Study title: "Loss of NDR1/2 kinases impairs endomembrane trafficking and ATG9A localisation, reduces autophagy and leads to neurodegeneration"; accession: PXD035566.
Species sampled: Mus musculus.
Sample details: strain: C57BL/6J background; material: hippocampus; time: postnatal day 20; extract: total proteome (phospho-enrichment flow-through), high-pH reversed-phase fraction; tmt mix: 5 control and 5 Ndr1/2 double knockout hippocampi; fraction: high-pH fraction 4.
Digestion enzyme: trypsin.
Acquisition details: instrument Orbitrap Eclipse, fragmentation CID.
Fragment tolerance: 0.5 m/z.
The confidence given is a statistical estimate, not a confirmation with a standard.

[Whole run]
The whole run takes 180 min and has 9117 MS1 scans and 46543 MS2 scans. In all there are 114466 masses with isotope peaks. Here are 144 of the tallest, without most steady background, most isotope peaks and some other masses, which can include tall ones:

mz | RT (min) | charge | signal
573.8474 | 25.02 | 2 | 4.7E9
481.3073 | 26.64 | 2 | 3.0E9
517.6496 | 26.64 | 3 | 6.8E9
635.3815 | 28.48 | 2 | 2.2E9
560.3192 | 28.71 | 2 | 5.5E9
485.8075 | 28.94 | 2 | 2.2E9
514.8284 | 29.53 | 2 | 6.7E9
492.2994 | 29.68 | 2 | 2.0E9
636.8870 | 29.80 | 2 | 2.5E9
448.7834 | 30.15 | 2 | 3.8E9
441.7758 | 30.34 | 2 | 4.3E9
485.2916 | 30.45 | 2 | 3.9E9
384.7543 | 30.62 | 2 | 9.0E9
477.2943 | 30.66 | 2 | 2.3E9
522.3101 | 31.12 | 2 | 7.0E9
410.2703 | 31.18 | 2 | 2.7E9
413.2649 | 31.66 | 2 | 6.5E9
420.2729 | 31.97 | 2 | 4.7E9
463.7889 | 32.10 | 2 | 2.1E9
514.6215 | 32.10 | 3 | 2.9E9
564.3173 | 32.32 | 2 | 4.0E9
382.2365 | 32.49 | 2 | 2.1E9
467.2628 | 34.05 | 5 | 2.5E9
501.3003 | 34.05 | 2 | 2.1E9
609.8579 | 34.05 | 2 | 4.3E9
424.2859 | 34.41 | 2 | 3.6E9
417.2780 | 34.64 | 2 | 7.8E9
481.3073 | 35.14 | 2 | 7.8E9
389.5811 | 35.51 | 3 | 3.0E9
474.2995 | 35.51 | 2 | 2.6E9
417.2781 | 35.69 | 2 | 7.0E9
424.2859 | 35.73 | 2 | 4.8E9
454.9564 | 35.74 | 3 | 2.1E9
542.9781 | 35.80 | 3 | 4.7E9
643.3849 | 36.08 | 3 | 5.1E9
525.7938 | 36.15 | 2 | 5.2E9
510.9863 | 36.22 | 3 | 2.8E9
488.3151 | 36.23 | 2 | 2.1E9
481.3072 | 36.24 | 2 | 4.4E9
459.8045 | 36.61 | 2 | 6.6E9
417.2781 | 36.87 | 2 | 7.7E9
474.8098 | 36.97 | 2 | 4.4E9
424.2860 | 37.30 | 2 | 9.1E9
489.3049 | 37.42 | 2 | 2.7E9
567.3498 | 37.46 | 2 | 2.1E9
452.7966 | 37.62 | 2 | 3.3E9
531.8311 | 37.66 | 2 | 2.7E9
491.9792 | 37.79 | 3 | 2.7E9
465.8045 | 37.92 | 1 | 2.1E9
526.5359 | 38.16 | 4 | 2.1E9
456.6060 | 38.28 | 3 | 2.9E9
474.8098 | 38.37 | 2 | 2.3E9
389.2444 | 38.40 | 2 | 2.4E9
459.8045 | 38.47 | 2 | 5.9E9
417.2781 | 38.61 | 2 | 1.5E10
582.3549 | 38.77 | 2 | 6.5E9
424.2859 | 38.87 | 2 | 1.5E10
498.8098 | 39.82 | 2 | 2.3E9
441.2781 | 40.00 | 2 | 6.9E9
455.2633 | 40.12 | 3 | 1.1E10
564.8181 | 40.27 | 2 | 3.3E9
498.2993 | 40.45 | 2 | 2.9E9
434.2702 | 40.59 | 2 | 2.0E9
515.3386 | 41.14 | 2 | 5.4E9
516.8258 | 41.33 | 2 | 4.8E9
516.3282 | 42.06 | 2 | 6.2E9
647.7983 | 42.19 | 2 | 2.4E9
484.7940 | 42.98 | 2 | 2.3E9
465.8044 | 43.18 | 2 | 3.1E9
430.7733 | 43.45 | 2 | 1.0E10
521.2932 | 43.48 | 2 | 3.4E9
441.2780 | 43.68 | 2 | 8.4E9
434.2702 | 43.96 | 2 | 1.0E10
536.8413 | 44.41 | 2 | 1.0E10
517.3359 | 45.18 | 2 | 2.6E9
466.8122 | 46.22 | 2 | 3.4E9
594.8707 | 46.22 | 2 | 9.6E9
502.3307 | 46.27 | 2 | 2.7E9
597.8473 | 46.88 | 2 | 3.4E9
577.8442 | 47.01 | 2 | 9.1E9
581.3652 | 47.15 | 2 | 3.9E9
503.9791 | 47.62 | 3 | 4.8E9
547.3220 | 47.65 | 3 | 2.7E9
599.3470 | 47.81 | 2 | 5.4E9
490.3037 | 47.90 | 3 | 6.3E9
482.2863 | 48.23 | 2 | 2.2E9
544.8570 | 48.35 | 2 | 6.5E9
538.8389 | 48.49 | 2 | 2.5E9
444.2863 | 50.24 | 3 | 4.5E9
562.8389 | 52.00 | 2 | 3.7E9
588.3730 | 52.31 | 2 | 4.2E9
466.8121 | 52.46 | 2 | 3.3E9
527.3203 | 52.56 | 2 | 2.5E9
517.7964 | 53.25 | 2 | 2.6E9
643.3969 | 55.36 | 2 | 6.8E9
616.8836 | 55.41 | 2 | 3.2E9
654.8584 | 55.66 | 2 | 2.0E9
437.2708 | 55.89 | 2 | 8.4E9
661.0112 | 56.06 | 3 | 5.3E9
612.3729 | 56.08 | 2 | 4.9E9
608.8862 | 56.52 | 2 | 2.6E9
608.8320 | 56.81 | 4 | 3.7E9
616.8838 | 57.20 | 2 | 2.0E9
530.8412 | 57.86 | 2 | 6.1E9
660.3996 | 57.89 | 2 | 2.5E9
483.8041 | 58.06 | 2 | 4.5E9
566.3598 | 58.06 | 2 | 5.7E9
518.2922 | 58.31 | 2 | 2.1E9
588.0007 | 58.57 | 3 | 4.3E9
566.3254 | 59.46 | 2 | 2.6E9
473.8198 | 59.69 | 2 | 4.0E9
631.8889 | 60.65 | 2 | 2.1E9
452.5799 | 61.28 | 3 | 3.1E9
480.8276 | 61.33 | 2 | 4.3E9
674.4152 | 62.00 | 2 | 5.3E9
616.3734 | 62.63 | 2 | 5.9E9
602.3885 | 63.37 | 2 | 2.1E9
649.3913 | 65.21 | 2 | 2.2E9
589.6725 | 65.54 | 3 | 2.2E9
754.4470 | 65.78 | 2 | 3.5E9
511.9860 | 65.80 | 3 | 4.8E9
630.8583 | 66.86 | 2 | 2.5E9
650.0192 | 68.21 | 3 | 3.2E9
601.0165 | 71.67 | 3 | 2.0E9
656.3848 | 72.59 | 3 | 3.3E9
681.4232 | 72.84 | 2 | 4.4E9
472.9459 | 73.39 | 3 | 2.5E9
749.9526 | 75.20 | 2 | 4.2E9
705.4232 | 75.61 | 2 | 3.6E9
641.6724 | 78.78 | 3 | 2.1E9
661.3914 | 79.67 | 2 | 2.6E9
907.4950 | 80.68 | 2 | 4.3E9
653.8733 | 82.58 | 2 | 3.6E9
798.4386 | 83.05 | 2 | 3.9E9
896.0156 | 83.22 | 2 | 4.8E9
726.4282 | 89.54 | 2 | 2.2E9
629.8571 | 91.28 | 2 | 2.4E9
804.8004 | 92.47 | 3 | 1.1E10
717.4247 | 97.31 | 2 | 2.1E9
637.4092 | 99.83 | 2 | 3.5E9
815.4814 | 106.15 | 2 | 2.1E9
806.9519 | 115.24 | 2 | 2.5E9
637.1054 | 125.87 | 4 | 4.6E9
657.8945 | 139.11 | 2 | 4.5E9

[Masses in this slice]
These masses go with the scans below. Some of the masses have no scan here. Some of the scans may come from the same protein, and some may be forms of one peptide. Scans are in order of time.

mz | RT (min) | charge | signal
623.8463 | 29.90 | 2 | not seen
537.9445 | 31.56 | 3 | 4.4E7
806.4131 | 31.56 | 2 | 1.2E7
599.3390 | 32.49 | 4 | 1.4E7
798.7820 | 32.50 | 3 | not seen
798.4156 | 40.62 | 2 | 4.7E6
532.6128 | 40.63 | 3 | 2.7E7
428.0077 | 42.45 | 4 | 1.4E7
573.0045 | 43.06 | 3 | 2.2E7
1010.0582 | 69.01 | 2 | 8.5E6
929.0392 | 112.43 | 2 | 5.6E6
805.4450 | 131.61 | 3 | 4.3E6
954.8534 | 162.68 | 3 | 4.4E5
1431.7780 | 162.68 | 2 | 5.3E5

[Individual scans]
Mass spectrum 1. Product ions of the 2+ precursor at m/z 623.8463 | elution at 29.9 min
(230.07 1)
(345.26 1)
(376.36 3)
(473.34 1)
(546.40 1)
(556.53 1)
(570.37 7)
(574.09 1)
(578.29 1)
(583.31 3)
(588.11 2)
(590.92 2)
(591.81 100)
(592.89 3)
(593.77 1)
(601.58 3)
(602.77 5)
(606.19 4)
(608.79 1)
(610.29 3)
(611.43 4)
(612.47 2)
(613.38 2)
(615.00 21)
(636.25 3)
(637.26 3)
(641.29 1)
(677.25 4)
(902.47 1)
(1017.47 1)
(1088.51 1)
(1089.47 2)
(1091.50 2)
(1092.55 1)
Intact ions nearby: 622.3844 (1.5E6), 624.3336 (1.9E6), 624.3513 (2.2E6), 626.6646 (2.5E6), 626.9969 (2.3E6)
Ions assigned:
376.36 y1
570.37 y3
606.19 b3
677.25 b4
615.00 p-H2O^2
Best candidate: (+229.16)-DNM(+15.99)APPK(+229.16)
Confidence: 0.99

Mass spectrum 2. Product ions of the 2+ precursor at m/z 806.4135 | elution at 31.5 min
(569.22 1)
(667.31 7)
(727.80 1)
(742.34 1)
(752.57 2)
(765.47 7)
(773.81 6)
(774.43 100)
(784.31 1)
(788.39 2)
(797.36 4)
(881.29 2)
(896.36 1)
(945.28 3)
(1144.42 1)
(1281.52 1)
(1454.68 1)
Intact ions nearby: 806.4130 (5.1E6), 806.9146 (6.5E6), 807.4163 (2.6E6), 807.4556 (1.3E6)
Ions assigned:
667.31 y4
569.22 b3
945.28 b7
765.47 y5-NH3
797.36 p-H2O^2
Best candidate: (+229.16)-THTM(+15.99)GGDFSGK(+229.16)
Confidence: 0.99

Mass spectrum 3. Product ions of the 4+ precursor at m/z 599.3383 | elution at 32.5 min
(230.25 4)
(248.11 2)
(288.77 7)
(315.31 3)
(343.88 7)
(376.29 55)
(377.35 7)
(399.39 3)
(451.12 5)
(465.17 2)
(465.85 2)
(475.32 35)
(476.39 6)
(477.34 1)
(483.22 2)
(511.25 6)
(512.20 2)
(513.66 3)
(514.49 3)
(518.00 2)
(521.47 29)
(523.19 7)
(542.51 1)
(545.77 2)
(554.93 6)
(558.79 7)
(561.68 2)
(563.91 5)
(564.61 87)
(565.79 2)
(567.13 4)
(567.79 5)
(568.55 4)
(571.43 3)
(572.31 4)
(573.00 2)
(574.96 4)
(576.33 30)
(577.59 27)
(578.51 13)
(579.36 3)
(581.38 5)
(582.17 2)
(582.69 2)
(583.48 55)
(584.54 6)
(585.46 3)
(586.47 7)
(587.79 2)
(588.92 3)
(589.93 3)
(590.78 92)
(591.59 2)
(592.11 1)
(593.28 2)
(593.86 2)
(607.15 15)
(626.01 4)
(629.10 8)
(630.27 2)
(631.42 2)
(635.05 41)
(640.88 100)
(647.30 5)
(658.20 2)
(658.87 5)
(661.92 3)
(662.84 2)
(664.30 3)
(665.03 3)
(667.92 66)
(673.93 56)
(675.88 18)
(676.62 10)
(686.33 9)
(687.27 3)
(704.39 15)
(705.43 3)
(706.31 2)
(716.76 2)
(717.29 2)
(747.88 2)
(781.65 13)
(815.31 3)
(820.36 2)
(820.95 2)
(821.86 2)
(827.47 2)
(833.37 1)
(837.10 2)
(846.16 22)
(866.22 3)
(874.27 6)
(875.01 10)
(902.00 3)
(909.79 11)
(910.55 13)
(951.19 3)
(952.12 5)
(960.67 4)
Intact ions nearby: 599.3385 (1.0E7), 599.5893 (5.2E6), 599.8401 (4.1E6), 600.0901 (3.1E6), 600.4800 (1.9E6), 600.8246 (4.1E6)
Ions assigned:
376.29 y1
475.32 y2
576.33 y3
647.30 y4
704.39 y5
675.88 b8^2
781.65 b10^2
521.47 b10^3
846.16 b11^2
564.61 b11^3
583.48 b12^3
909.79 b13^2
607.15 b13^3
640.88 b14^3
673.93 b15^3
686.33 y5-H2O
377.35 y1 isotope
476.39 y2 isotope
687.27 y5-H2O isotope
705.43 y5 isotope
Best candidate: (+229.16)-RK(+229.16)GEGYSNPNEGATVK(+229.16)
Confidence: 0.99

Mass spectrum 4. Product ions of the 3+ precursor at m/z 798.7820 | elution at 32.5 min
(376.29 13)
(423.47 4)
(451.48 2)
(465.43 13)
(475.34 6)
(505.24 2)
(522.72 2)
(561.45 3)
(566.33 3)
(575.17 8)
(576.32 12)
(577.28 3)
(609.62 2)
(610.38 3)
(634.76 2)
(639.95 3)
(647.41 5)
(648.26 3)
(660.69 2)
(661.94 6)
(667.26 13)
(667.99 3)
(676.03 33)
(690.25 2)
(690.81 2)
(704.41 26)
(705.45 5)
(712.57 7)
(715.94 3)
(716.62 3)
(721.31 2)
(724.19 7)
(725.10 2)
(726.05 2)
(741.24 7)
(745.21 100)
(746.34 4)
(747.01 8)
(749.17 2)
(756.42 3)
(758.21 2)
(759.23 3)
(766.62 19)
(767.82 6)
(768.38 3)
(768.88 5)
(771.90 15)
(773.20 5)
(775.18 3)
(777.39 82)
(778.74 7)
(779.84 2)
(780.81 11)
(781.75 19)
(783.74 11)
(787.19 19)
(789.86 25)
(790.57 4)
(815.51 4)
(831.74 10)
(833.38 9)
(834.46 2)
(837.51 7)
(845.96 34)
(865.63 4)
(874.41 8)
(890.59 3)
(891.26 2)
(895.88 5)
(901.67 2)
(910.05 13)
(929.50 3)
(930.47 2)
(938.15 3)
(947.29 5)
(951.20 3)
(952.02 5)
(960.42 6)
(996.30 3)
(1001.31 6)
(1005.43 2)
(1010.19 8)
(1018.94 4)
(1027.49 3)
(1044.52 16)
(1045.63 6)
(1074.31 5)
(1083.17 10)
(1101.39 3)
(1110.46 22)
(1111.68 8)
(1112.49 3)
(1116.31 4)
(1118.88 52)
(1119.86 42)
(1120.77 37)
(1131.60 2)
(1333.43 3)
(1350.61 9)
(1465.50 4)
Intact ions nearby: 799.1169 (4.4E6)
Same neutral mass as scan 3, at another charge and at about the same time. Shared peaks include that scan's b10^2, b11^2, b13^2, y1, y2, y3, y4 and y5.
Ions assigned:
376.29 y1
475.34 y2
576.32 y3
647.41 y4
704.41 y5
833.38 y6
1044.52 y8
522.72 y8^2
465.43 b4^2
575.17 b6^2
1350.61 b8
676.03 b8^2
781.75 b10^2
845.96 b11^2
874.41 b12^2
910.05 b13^2
960.42 b14^2
1010.19 b15^2
1131.60 b6-H2O
577.28 y3 isotope
648.26 y4 isotope
705.45 y5 isotope
834.46 y6 isotope
1045.63 y8 isotope
Best candidate: (+229.16)-RK(+229.16)GEGYSNPNEGATVK(+229.16)
Confidence: 0.99

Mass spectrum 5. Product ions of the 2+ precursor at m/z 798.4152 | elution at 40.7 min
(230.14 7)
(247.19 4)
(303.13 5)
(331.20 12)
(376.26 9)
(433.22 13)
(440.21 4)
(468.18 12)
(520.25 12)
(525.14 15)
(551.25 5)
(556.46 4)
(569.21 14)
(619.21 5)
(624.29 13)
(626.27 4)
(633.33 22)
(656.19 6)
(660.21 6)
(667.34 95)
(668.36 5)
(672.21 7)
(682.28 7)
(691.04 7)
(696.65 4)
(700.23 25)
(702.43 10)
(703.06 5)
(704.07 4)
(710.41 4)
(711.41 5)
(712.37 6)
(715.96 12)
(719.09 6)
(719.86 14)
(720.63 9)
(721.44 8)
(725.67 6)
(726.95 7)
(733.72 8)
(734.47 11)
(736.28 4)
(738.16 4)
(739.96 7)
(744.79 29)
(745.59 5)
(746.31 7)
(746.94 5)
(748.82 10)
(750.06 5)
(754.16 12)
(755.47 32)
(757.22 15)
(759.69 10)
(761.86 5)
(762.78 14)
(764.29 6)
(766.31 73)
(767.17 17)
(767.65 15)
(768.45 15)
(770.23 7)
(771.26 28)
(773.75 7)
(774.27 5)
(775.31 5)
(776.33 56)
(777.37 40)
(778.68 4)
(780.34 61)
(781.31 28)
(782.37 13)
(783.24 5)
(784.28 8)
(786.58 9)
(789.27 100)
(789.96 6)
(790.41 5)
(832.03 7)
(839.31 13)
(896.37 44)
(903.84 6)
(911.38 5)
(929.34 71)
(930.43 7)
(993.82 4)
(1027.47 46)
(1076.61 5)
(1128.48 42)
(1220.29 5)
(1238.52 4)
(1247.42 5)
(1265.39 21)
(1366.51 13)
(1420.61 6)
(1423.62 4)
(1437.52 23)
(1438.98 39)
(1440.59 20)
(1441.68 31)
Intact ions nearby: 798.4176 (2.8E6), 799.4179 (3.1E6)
Relative to scan 2, this peptide measures about 16.00 Da lighter. The peaks in common include that scan's b3 and y4. Shifted by that mass: that scan's b7 to 929.34.
Ions assigned:
376.26 y1
433.22 y2
520.25 y3
667.34 y4
782.37 y5
839.31 y6
896.37 y7
1027.47 y8
1128.48 y9
1265.39 y10
633.33 y10^2
331.20 b1
468.18 b2
569.21 b3
700.23 b4
757.22 b5
929.34 b7
764.29 y5-H2O
624.29 y10-H2O^2
551.25 b3-H2O
682.28 b4-H2O
911.38 b7-H2O
303.13 a1
440.21 a2
672.21 a4
789.27 p-H2O^2
668.36 y4 isotope
783.24 y5 isotope
930.43 b7 isotope
Best candidate: (+229.16)-THTMGGDFSGK(+229.16)
Confidence: 0.99

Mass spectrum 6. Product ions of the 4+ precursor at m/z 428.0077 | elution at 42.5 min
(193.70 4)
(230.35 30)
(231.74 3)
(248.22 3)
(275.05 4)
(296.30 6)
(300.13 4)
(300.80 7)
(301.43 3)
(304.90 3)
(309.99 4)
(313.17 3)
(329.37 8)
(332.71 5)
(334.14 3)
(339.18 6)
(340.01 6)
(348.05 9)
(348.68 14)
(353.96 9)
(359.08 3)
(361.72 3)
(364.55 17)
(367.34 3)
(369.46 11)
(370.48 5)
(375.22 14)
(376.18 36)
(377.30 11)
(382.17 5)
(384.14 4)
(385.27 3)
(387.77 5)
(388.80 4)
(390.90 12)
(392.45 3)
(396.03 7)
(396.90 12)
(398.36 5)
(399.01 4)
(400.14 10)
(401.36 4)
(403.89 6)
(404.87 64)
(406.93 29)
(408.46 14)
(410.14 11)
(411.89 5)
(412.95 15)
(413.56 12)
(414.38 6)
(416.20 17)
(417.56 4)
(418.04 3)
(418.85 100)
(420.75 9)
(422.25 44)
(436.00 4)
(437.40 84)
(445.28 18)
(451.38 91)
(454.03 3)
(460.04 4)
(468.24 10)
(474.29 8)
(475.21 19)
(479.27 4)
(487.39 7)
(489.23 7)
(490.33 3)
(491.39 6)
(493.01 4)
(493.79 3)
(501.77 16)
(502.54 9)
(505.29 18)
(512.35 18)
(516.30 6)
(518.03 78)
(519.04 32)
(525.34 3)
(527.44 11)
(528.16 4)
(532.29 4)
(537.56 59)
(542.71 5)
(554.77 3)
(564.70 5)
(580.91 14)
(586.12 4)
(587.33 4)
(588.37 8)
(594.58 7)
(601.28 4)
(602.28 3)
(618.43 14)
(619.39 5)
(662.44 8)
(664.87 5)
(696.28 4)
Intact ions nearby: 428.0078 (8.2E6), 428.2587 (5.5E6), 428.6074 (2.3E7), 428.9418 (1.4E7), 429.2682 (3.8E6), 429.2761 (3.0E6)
Ions assigned:
376.18 y1
505.29 y2
618.43 y3
437.40 y5^2
501.77 y6^2
537.56 y7^2
580.91 y8^2
662.44 y9^2
418.85 b5^2
468.24 b6^2
377.30 y1 isotope
Best candidate: (+229.16)-RYSAEVRLEK(+229.16)
Confidence: 0.99

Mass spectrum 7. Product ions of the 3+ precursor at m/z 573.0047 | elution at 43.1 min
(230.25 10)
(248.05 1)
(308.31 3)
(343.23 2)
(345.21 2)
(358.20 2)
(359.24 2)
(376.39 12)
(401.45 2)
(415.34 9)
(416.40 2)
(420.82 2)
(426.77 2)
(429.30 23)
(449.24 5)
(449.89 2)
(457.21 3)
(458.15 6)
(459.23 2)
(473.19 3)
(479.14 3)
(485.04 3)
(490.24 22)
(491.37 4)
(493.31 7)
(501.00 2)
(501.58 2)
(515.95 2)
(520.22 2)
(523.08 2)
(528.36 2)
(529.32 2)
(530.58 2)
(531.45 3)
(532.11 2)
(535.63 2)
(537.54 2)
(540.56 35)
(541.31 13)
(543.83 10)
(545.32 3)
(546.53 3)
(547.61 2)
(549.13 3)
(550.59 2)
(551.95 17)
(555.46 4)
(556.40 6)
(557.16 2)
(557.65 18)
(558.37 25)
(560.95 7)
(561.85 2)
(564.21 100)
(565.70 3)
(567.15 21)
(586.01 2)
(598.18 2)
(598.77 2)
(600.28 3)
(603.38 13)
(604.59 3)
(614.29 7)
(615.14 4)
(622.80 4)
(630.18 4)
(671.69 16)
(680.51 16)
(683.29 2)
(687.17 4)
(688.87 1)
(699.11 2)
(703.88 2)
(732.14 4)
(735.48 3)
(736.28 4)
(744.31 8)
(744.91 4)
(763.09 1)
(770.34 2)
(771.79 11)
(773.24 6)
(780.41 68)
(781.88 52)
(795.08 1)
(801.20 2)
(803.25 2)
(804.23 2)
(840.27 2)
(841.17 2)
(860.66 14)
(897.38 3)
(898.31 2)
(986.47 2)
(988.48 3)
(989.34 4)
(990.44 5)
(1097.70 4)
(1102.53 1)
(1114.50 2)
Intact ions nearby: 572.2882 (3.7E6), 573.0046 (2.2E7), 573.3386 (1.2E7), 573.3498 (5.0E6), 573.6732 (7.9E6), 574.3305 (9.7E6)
Ions assigned:
376.39 y1
490.24 y2
603.38 y3
860.66 y6
551.95 y8^2
680.51 y10^2
230.25 b2^2
429.30 b5^2
493.31 b7^2
557.65 b8^2
671.69 b10^2 or y10-H2O^2
567.15 p-H2O^3
491.37 y2 isotope
Best candidate: (+229.16)-QTRLEGAEINK(+229.16)
Confidence: 0.99

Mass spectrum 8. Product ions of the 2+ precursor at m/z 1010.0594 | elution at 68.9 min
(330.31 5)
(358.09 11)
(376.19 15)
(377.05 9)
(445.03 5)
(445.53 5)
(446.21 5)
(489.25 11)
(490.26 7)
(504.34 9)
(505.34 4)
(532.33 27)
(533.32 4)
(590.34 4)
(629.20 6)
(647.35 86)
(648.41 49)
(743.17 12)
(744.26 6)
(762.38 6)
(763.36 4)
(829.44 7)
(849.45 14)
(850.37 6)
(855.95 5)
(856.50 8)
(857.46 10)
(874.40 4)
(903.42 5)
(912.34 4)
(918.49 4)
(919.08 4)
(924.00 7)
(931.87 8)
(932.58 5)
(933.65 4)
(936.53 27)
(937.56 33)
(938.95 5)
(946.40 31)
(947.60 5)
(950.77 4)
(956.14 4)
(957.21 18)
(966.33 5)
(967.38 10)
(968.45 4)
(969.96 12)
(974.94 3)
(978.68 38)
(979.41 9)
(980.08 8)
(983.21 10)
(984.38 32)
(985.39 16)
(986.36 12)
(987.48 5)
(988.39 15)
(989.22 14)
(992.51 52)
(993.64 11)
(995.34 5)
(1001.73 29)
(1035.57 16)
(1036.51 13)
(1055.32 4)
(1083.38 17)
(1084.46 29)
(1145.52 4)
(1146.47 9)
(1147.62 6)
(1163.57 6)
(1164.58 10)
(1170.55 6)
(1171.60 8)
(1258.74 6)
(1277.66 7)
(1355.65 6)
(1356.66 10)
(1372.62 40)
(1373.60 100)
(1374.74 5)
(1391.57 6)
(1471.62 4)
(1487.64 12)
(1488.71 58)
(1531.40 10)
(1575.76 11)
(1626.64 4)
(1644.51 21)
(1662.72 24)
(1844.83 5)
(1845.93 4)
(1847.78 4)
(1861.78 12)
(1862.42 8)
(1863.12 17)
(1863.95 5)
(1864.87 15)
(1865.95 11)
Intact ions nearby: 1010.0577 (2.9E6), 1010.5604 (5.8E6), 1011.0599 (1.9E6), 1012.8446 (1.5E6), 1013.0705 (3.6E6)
Ions assigned:
376.19 y1
489.25 y2
590.34 y3
647.35 y4
762.38 y5
849.45 y6
936.53 y7
1035.57 y8
1163.57 y9
1487.64 y12
358.09 b1
445.03 b2
532.33 b3
629.20 b4
743.17 b5
856.50 b6
984.38 b7
1083.38 b8
1170.55 b9
1372.62 b11
918.49 y7-H2O
1145.52 y9-H2O
1146.47 y9-NH3
1258.74 y10-H2O
1373.60 y11-NH3
966.33 b7-H2O
967.38 b7-NH3
1355.65 b11-NH3
1626.64 b14-NH3
330.31 a1
504.34 a3
533.32 b3 isotope
744.26 b5 isotope
850.37 y6 isotope
968.45 b7-NH3 isotope
985.39 b7 isotope
1147.62 y9-NH3 isotope
1374.74 y11-NH3 isotope
Best candidate: (+229.16)-QSSPNLQVSSDGTLK(+229.16)
Confidence: 0.99

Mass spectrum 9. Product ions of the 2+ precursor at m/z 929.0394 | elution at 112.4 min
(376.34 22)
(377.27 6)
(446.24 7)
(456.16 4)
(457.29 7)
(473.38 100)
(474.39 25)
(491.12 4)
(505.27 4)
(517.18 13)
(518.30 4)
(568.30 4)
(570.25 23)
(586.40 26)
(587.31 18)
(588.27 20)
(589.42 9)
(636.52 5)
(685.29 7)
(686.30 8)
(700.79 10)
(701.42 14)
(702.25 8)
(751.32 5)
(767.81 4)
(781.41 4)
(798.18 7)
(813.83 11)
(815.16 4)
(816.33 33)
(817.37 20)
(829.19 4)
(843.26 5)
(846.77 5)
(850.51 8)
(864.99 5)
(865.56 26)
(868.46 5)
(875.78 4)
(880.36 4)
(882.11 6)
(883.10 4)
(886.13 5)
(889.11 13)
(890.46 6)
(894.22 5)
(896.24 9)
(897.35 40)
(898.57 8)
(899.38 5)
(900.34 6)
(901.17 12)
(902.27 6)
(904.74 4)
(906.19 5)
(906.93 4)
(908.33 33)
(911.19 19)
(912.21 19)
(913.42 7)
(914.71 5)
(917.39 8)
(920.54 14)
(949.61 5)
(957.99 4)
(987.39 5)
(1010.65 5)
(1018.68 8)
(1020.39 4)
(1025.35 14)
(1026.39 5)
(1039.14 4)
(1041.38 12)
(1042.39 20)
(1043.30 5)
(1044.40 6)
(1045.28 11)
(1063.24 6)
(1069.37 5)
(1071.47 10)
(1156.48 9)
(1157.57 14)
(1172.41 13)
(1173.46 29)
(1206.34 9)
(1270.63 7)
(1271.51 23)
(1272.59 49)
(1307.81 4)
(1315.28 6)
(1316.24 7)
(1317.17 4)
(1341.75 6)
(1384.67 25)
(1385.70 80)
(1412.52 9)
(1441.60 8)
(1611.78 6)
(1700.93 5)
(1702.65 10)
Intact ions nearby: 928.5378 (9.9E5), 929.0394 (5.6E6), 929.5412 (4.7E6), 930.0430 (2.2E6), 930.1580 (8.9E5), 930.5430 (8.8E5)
Ions assigned:
376.34 y1
473.38 y2
586.40 y3
685.29 y4
1041.38 y7
1156.48 y8
446.24 b2
517.18 b3
588.27 b4
701.42 b5
816.33 b6
1044.40 b8
1172.41 b9
1271.51 b10
1384.67 b11
568.30 y3-H2O
570.25 b4-H2O
377.27 y1 isotope
474.39 y2 isotope
518.30 b3 isotope
589.42 b4 isotope
702.25 b5 isotope
817.37 b6 isotope
Best candidate: (+229.16)-SEAALDDLQVLPK(+229.16)
Confidence: 0.99

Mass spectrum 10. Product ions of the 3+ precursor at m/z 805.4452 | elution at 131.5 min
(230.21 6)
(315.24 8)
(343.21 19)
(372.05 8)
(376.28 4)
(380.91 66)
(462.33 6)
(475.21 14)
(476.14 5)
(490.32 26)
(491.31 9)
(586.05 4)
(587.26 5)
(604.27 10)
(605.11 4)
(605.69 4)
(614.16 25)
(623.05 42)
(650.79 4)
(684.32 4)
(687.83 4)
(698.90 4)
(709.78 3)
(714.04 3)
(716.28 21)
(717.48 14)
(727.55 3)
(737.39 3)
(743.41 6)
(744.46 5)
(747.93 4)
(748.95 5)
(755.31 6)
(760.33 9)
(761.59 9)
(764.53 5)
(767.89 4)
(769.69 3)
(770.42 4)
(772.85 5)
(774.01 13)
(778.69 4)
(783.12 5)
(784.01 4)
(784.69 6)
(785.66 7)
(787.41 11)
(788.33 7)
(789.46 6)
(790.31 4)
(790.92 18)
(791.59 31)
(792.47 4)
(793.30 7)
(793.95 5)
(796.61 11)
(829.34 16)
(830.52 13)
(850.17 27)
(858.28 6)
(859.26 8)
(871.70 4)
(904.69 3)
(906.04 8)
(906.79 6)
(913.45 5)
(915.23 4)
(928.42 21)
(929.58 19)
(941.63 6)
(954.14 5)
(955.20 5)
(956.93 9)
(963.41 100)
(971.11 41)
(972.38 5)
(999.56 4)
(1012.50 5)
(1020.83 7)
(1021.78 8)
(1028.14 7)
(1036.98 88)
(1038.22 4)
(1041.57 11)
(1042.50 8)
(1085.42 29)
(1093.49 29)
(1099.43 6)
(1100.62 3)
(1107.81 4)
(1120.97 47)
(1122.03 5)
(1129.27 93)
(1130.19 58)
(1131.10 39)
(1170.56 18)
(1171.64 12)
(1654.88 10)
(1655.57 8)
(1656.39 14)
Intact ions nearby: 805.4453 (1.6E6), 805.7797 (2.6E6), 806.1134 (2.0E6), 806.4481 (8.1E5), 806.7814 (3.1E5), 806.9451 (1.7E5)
Ions assigned:
475.21 y4
604.27 y5
760.33 y6
380.91 y6^2
623.05 y10^2
793.30 y13^2
850.17 y14^2
963.41 y16^2
1036.98 y17^2
343.21 b1
587.26 b3
716.28 b4
829.34 b5
928.42 b6
1041.57 b7
1170.56 b8
770.42 b11^2
1654.88 b12
1085.42 b16^2
1120.97 b17^2
858.28 y7-NH3
1099.43 y9-NH3
761.59 b11-H2O^2
315.24 a1
490.32 b2 or y12-H2O^3
614.16 y10-NH3^2 or y10-H2O^2
476.14 y4 isotope
605.11 y5 isotope
1042.50 b7 isotope
1100.62 y9-NH3 isotope
1171.64 b8 isotope
Best candidate: (+229.16)-LFPELVLEQQLDRETQAR
Confidence: 0.99

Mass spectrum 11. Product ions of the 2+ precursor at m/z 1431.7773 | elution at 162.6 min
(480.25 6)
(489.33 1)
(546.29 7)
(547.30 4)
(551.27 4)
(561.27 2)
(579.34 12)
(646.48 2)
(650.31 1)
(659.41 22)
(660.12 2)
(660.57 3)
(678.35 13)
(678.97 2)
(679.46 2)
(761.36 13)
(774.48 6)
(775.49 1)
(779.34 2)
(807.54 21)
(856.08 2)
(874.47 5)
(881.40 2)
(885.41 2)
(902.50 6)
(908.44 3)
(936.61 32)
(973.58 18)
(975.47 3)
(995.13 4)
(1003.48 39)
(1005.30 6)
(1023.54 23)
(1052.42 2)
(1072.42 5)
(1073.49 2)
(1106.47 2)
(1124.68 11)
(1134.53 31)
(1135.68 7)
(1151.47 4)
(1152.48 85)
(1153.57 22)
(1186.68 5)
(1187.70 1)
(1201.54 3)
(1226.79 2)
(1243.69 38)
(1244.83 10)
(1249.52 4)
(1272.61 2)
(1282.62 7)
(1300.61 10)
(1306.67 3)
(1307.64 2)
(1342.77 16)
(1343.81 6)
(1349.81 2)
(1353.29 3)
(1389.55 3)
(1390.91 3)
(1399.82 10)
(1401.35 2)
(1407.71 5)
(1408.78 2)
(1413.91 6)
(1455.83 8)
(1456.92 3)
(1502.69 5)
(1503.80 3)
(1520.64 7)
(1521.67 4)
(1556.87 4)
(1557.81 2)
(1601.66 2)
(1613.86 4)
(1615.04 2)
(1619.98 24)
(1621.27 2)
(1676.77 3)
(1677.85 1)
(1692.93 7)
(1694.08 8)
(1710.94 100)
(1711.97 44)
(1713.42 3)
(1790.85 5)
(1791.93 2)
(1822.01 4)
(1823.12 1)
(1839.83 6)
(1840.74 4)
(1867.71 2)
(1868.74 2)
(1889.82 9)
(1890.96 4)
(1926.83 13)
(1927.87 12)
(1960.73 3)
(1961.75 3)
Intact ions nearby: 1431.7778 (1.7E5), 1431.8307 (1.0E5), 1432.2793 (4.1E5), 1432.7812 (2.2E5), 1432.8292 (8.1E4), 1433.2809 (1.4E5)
Ions assigned:
489.33 y2
546.29 y3
659.41 y4
774.48 y5
902.50 y6
973.58 y7
1186.68 y9
1243.69 y10
1342.77 y11
1455.83 y12
1556.87 y13
1613.86 y14
1710.94 y15
856.08 y15^2
480.25 b2
579.34 b3
678.35 b4
936.61 b6
1023.54 b7
1152.48 b8
1249.52 b9
1306.67 b10
1407.71 b11
1520.64 b12
1619.98 b13
1676.77 b14
1790.85 b15
1889.82 b16
1692.93 y15-H2O
1822.01 y16-H2O
561.27 b3-H2O
1134.53 b8-H2O
1389.55 b11-H2O
1502.69 b12-H2O
551.27 a3
908.44 a6
1124.68 a8
807.54 b5 or y14^2
547.30 y3 isotope
775.49 y5 isotope
1135.68 b8-H2O isotope
1153.57 b8 isotope
1187.70 y9 isotope
1244.83 y10 isotope
1307.64 b10 isotope
1343.81 y11 isotope
1408.78 b11 isotope
1456.92 y12 isotope
1503.80 b12-H2O isotope
1521.67 b12 isotope
1557.81 y13 isotope
1615.04 y14 isotope
1677.85 b14 isotope
1711.97 y15 isotope
1791.93 b15 isotope
1823.12 y16-H2O isotope
1890.96 b16 isotope
Best candidate: (+229.16)-YSVVEESEPGTLVGNVAQDLGLK(+229.16)
Confidence: 0.99

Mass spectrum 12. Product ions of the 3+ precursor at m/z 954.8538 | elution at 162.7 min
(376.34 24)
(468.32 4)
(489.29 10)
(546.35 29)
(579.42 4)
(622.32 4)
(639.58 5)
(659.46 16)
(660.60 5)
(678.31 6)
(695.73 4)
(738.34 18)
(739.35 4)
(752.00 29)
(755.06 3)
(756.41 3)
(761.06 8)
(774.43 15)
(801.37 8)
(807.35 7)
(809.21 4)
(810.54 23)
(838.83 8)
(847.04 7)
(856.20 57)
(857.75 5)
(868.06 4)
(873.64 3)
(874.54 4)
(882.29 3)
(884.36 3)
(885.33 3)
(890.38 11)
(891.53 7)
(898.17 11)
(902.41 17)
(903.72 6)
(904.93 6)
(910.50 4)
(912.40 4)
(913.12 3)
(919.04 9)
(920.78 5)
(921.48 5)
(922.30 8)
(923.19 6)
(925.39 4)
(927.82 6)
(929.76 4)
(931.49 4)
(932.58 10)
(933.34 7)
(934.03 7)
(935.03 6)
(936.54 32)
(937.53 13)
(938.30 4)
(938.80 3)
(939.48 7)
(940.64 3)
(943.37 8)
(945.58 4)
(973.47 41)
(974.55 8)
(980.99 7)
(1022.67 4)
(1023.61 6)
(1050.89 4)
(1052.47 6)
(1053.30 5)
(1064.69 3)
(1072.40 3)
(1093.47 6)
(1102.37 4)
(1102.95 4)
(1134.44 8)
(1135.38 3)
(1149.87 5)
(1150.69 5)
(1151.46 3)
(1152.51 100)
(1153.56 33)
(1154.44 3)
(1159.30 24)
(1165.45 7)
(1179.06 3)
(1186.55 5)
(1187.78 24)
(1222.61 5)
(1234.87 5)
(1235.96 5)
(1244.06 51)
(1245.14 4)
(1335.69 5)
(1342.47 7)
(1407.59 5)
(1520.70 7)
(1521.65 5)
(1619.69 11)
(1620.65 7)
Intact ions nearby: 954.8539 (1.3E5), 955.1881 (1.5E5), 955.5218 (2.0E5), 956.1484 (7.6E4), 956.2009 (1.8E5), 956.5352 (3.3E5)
The same neutral mass as scan 11, at another charge and at about the same time. The peaks in common include that scan's y2, y3, y4, y5, y6, y7, y9 and y15^2.
Ions assigned:
376.34 y1
489.29 y2
546.35 y3
659.46 y4
774.43 y5
902.41 y6
973.47 y7
1186.55 y9
856.20 y15^2
579.42 b3
678.31 b4
1023.61 b7
1152.51 b8
1407.59 b11
1520.70 b12
1619.69 b13
810.54 b13^2
838.83 b14^2
1159.30 b20^2
1187.78 b21^2
1244.06 b22^2
756.41 y5-H2O
1134.44 b8-H2O
752.00 b12-H2O^2
801.37 b13-H2O^2
936.54 b6 or b16-H2O^2
660.60 y4 isotope
974.55 y7 isotope
1135.38 b8-H2O isotope
1153.56 b8 isotope
1521.65 b12 isotope
1620.65 b13 isotope
Best candidate: (+229.16)-YSVVEESEPGTLVGNVAQDLGLK(+229.16)
Confidence: 0.99

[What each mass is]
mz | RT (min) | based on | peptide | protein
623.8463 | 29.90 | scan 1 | (+229.16)-DNM(+15.99)APPK(+229.16) | Cracdl
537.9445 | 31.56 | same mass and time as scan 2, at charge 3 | (+229.16)-THTM(+15.99)GGDFSGK(+229.16) | Kif2a
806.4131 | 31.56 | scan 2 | (+229.16)-THTM(+15.99)GGDFSGK(+229.16) | Kif2a
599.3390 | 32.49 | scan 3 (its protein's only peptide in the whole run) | (+229.16)-RK(+229.16)GEGYSNPNEGATVK(+229.16) | Fkbp5 (rests on one peptide)
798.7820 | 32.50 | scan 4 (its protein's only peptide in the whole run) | (+229.16)-RK(+229.16)GEGYSNPNEGATVK(+229.16) | Fkbp5 (rests on one peptide)
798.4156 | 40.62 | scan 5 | (+229.16)-THTMGGDFSGK(+229.16) | Kif2a
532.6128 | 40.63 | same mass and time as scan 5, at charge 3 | (+229.16)-THTMGGDFSGK(+229.16) | Kif2a
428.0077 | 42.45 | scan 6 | (+229.16)-RYSAEVRLEK(+229.16) | Cracdl
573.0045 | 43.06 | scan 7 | (+229.16)-QTRLEGAEINK(+229.16) | Kif2a
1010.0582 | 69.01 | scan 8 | (+229.16)-QSSPNLQVSSDGTLK(+229.16) | Pcdhgc5
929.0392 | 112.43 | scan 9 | (+229.16)-SEAALDDLQVLPK(+229.16) | Cracdl
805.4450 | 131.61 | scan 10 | (+229.16)-LFPELVLEQQLDRETQAR | Pcdhgc5
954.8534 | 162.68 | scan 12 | (+229.16)-YSVVEESEPGTLVGNVAQDLGLK(+229.16) | Pcdhgc5
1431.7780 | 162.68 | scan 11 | (+229.16)-YSVVEESEPGTLVGNVAQDLGLK(+229.16) | Pcdhgc5

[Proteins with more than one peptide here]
- Scans 1, 6 and 9: 3 peptides of Capping protein inhibiting regulator of actin like (Cracdl, E9Q3M9). These scans cover residues 469-475, 828-840 and 916-925 of its 1175 residues.
- Scans 2, 5 and 7: 2 peptides of Kinesin-like protein KIF2A (Kif2a, P28740). These scans cover residues 319-329 and 472-482 of its 705 residues.
- Scans 8, 10, 11 and 12: 3 peptides of Protocadherin gamma-C5 (Pcdhgc5, Q91XW9). These scans cover residues 33-55, 190-207 and 744-758 of its 944 residues.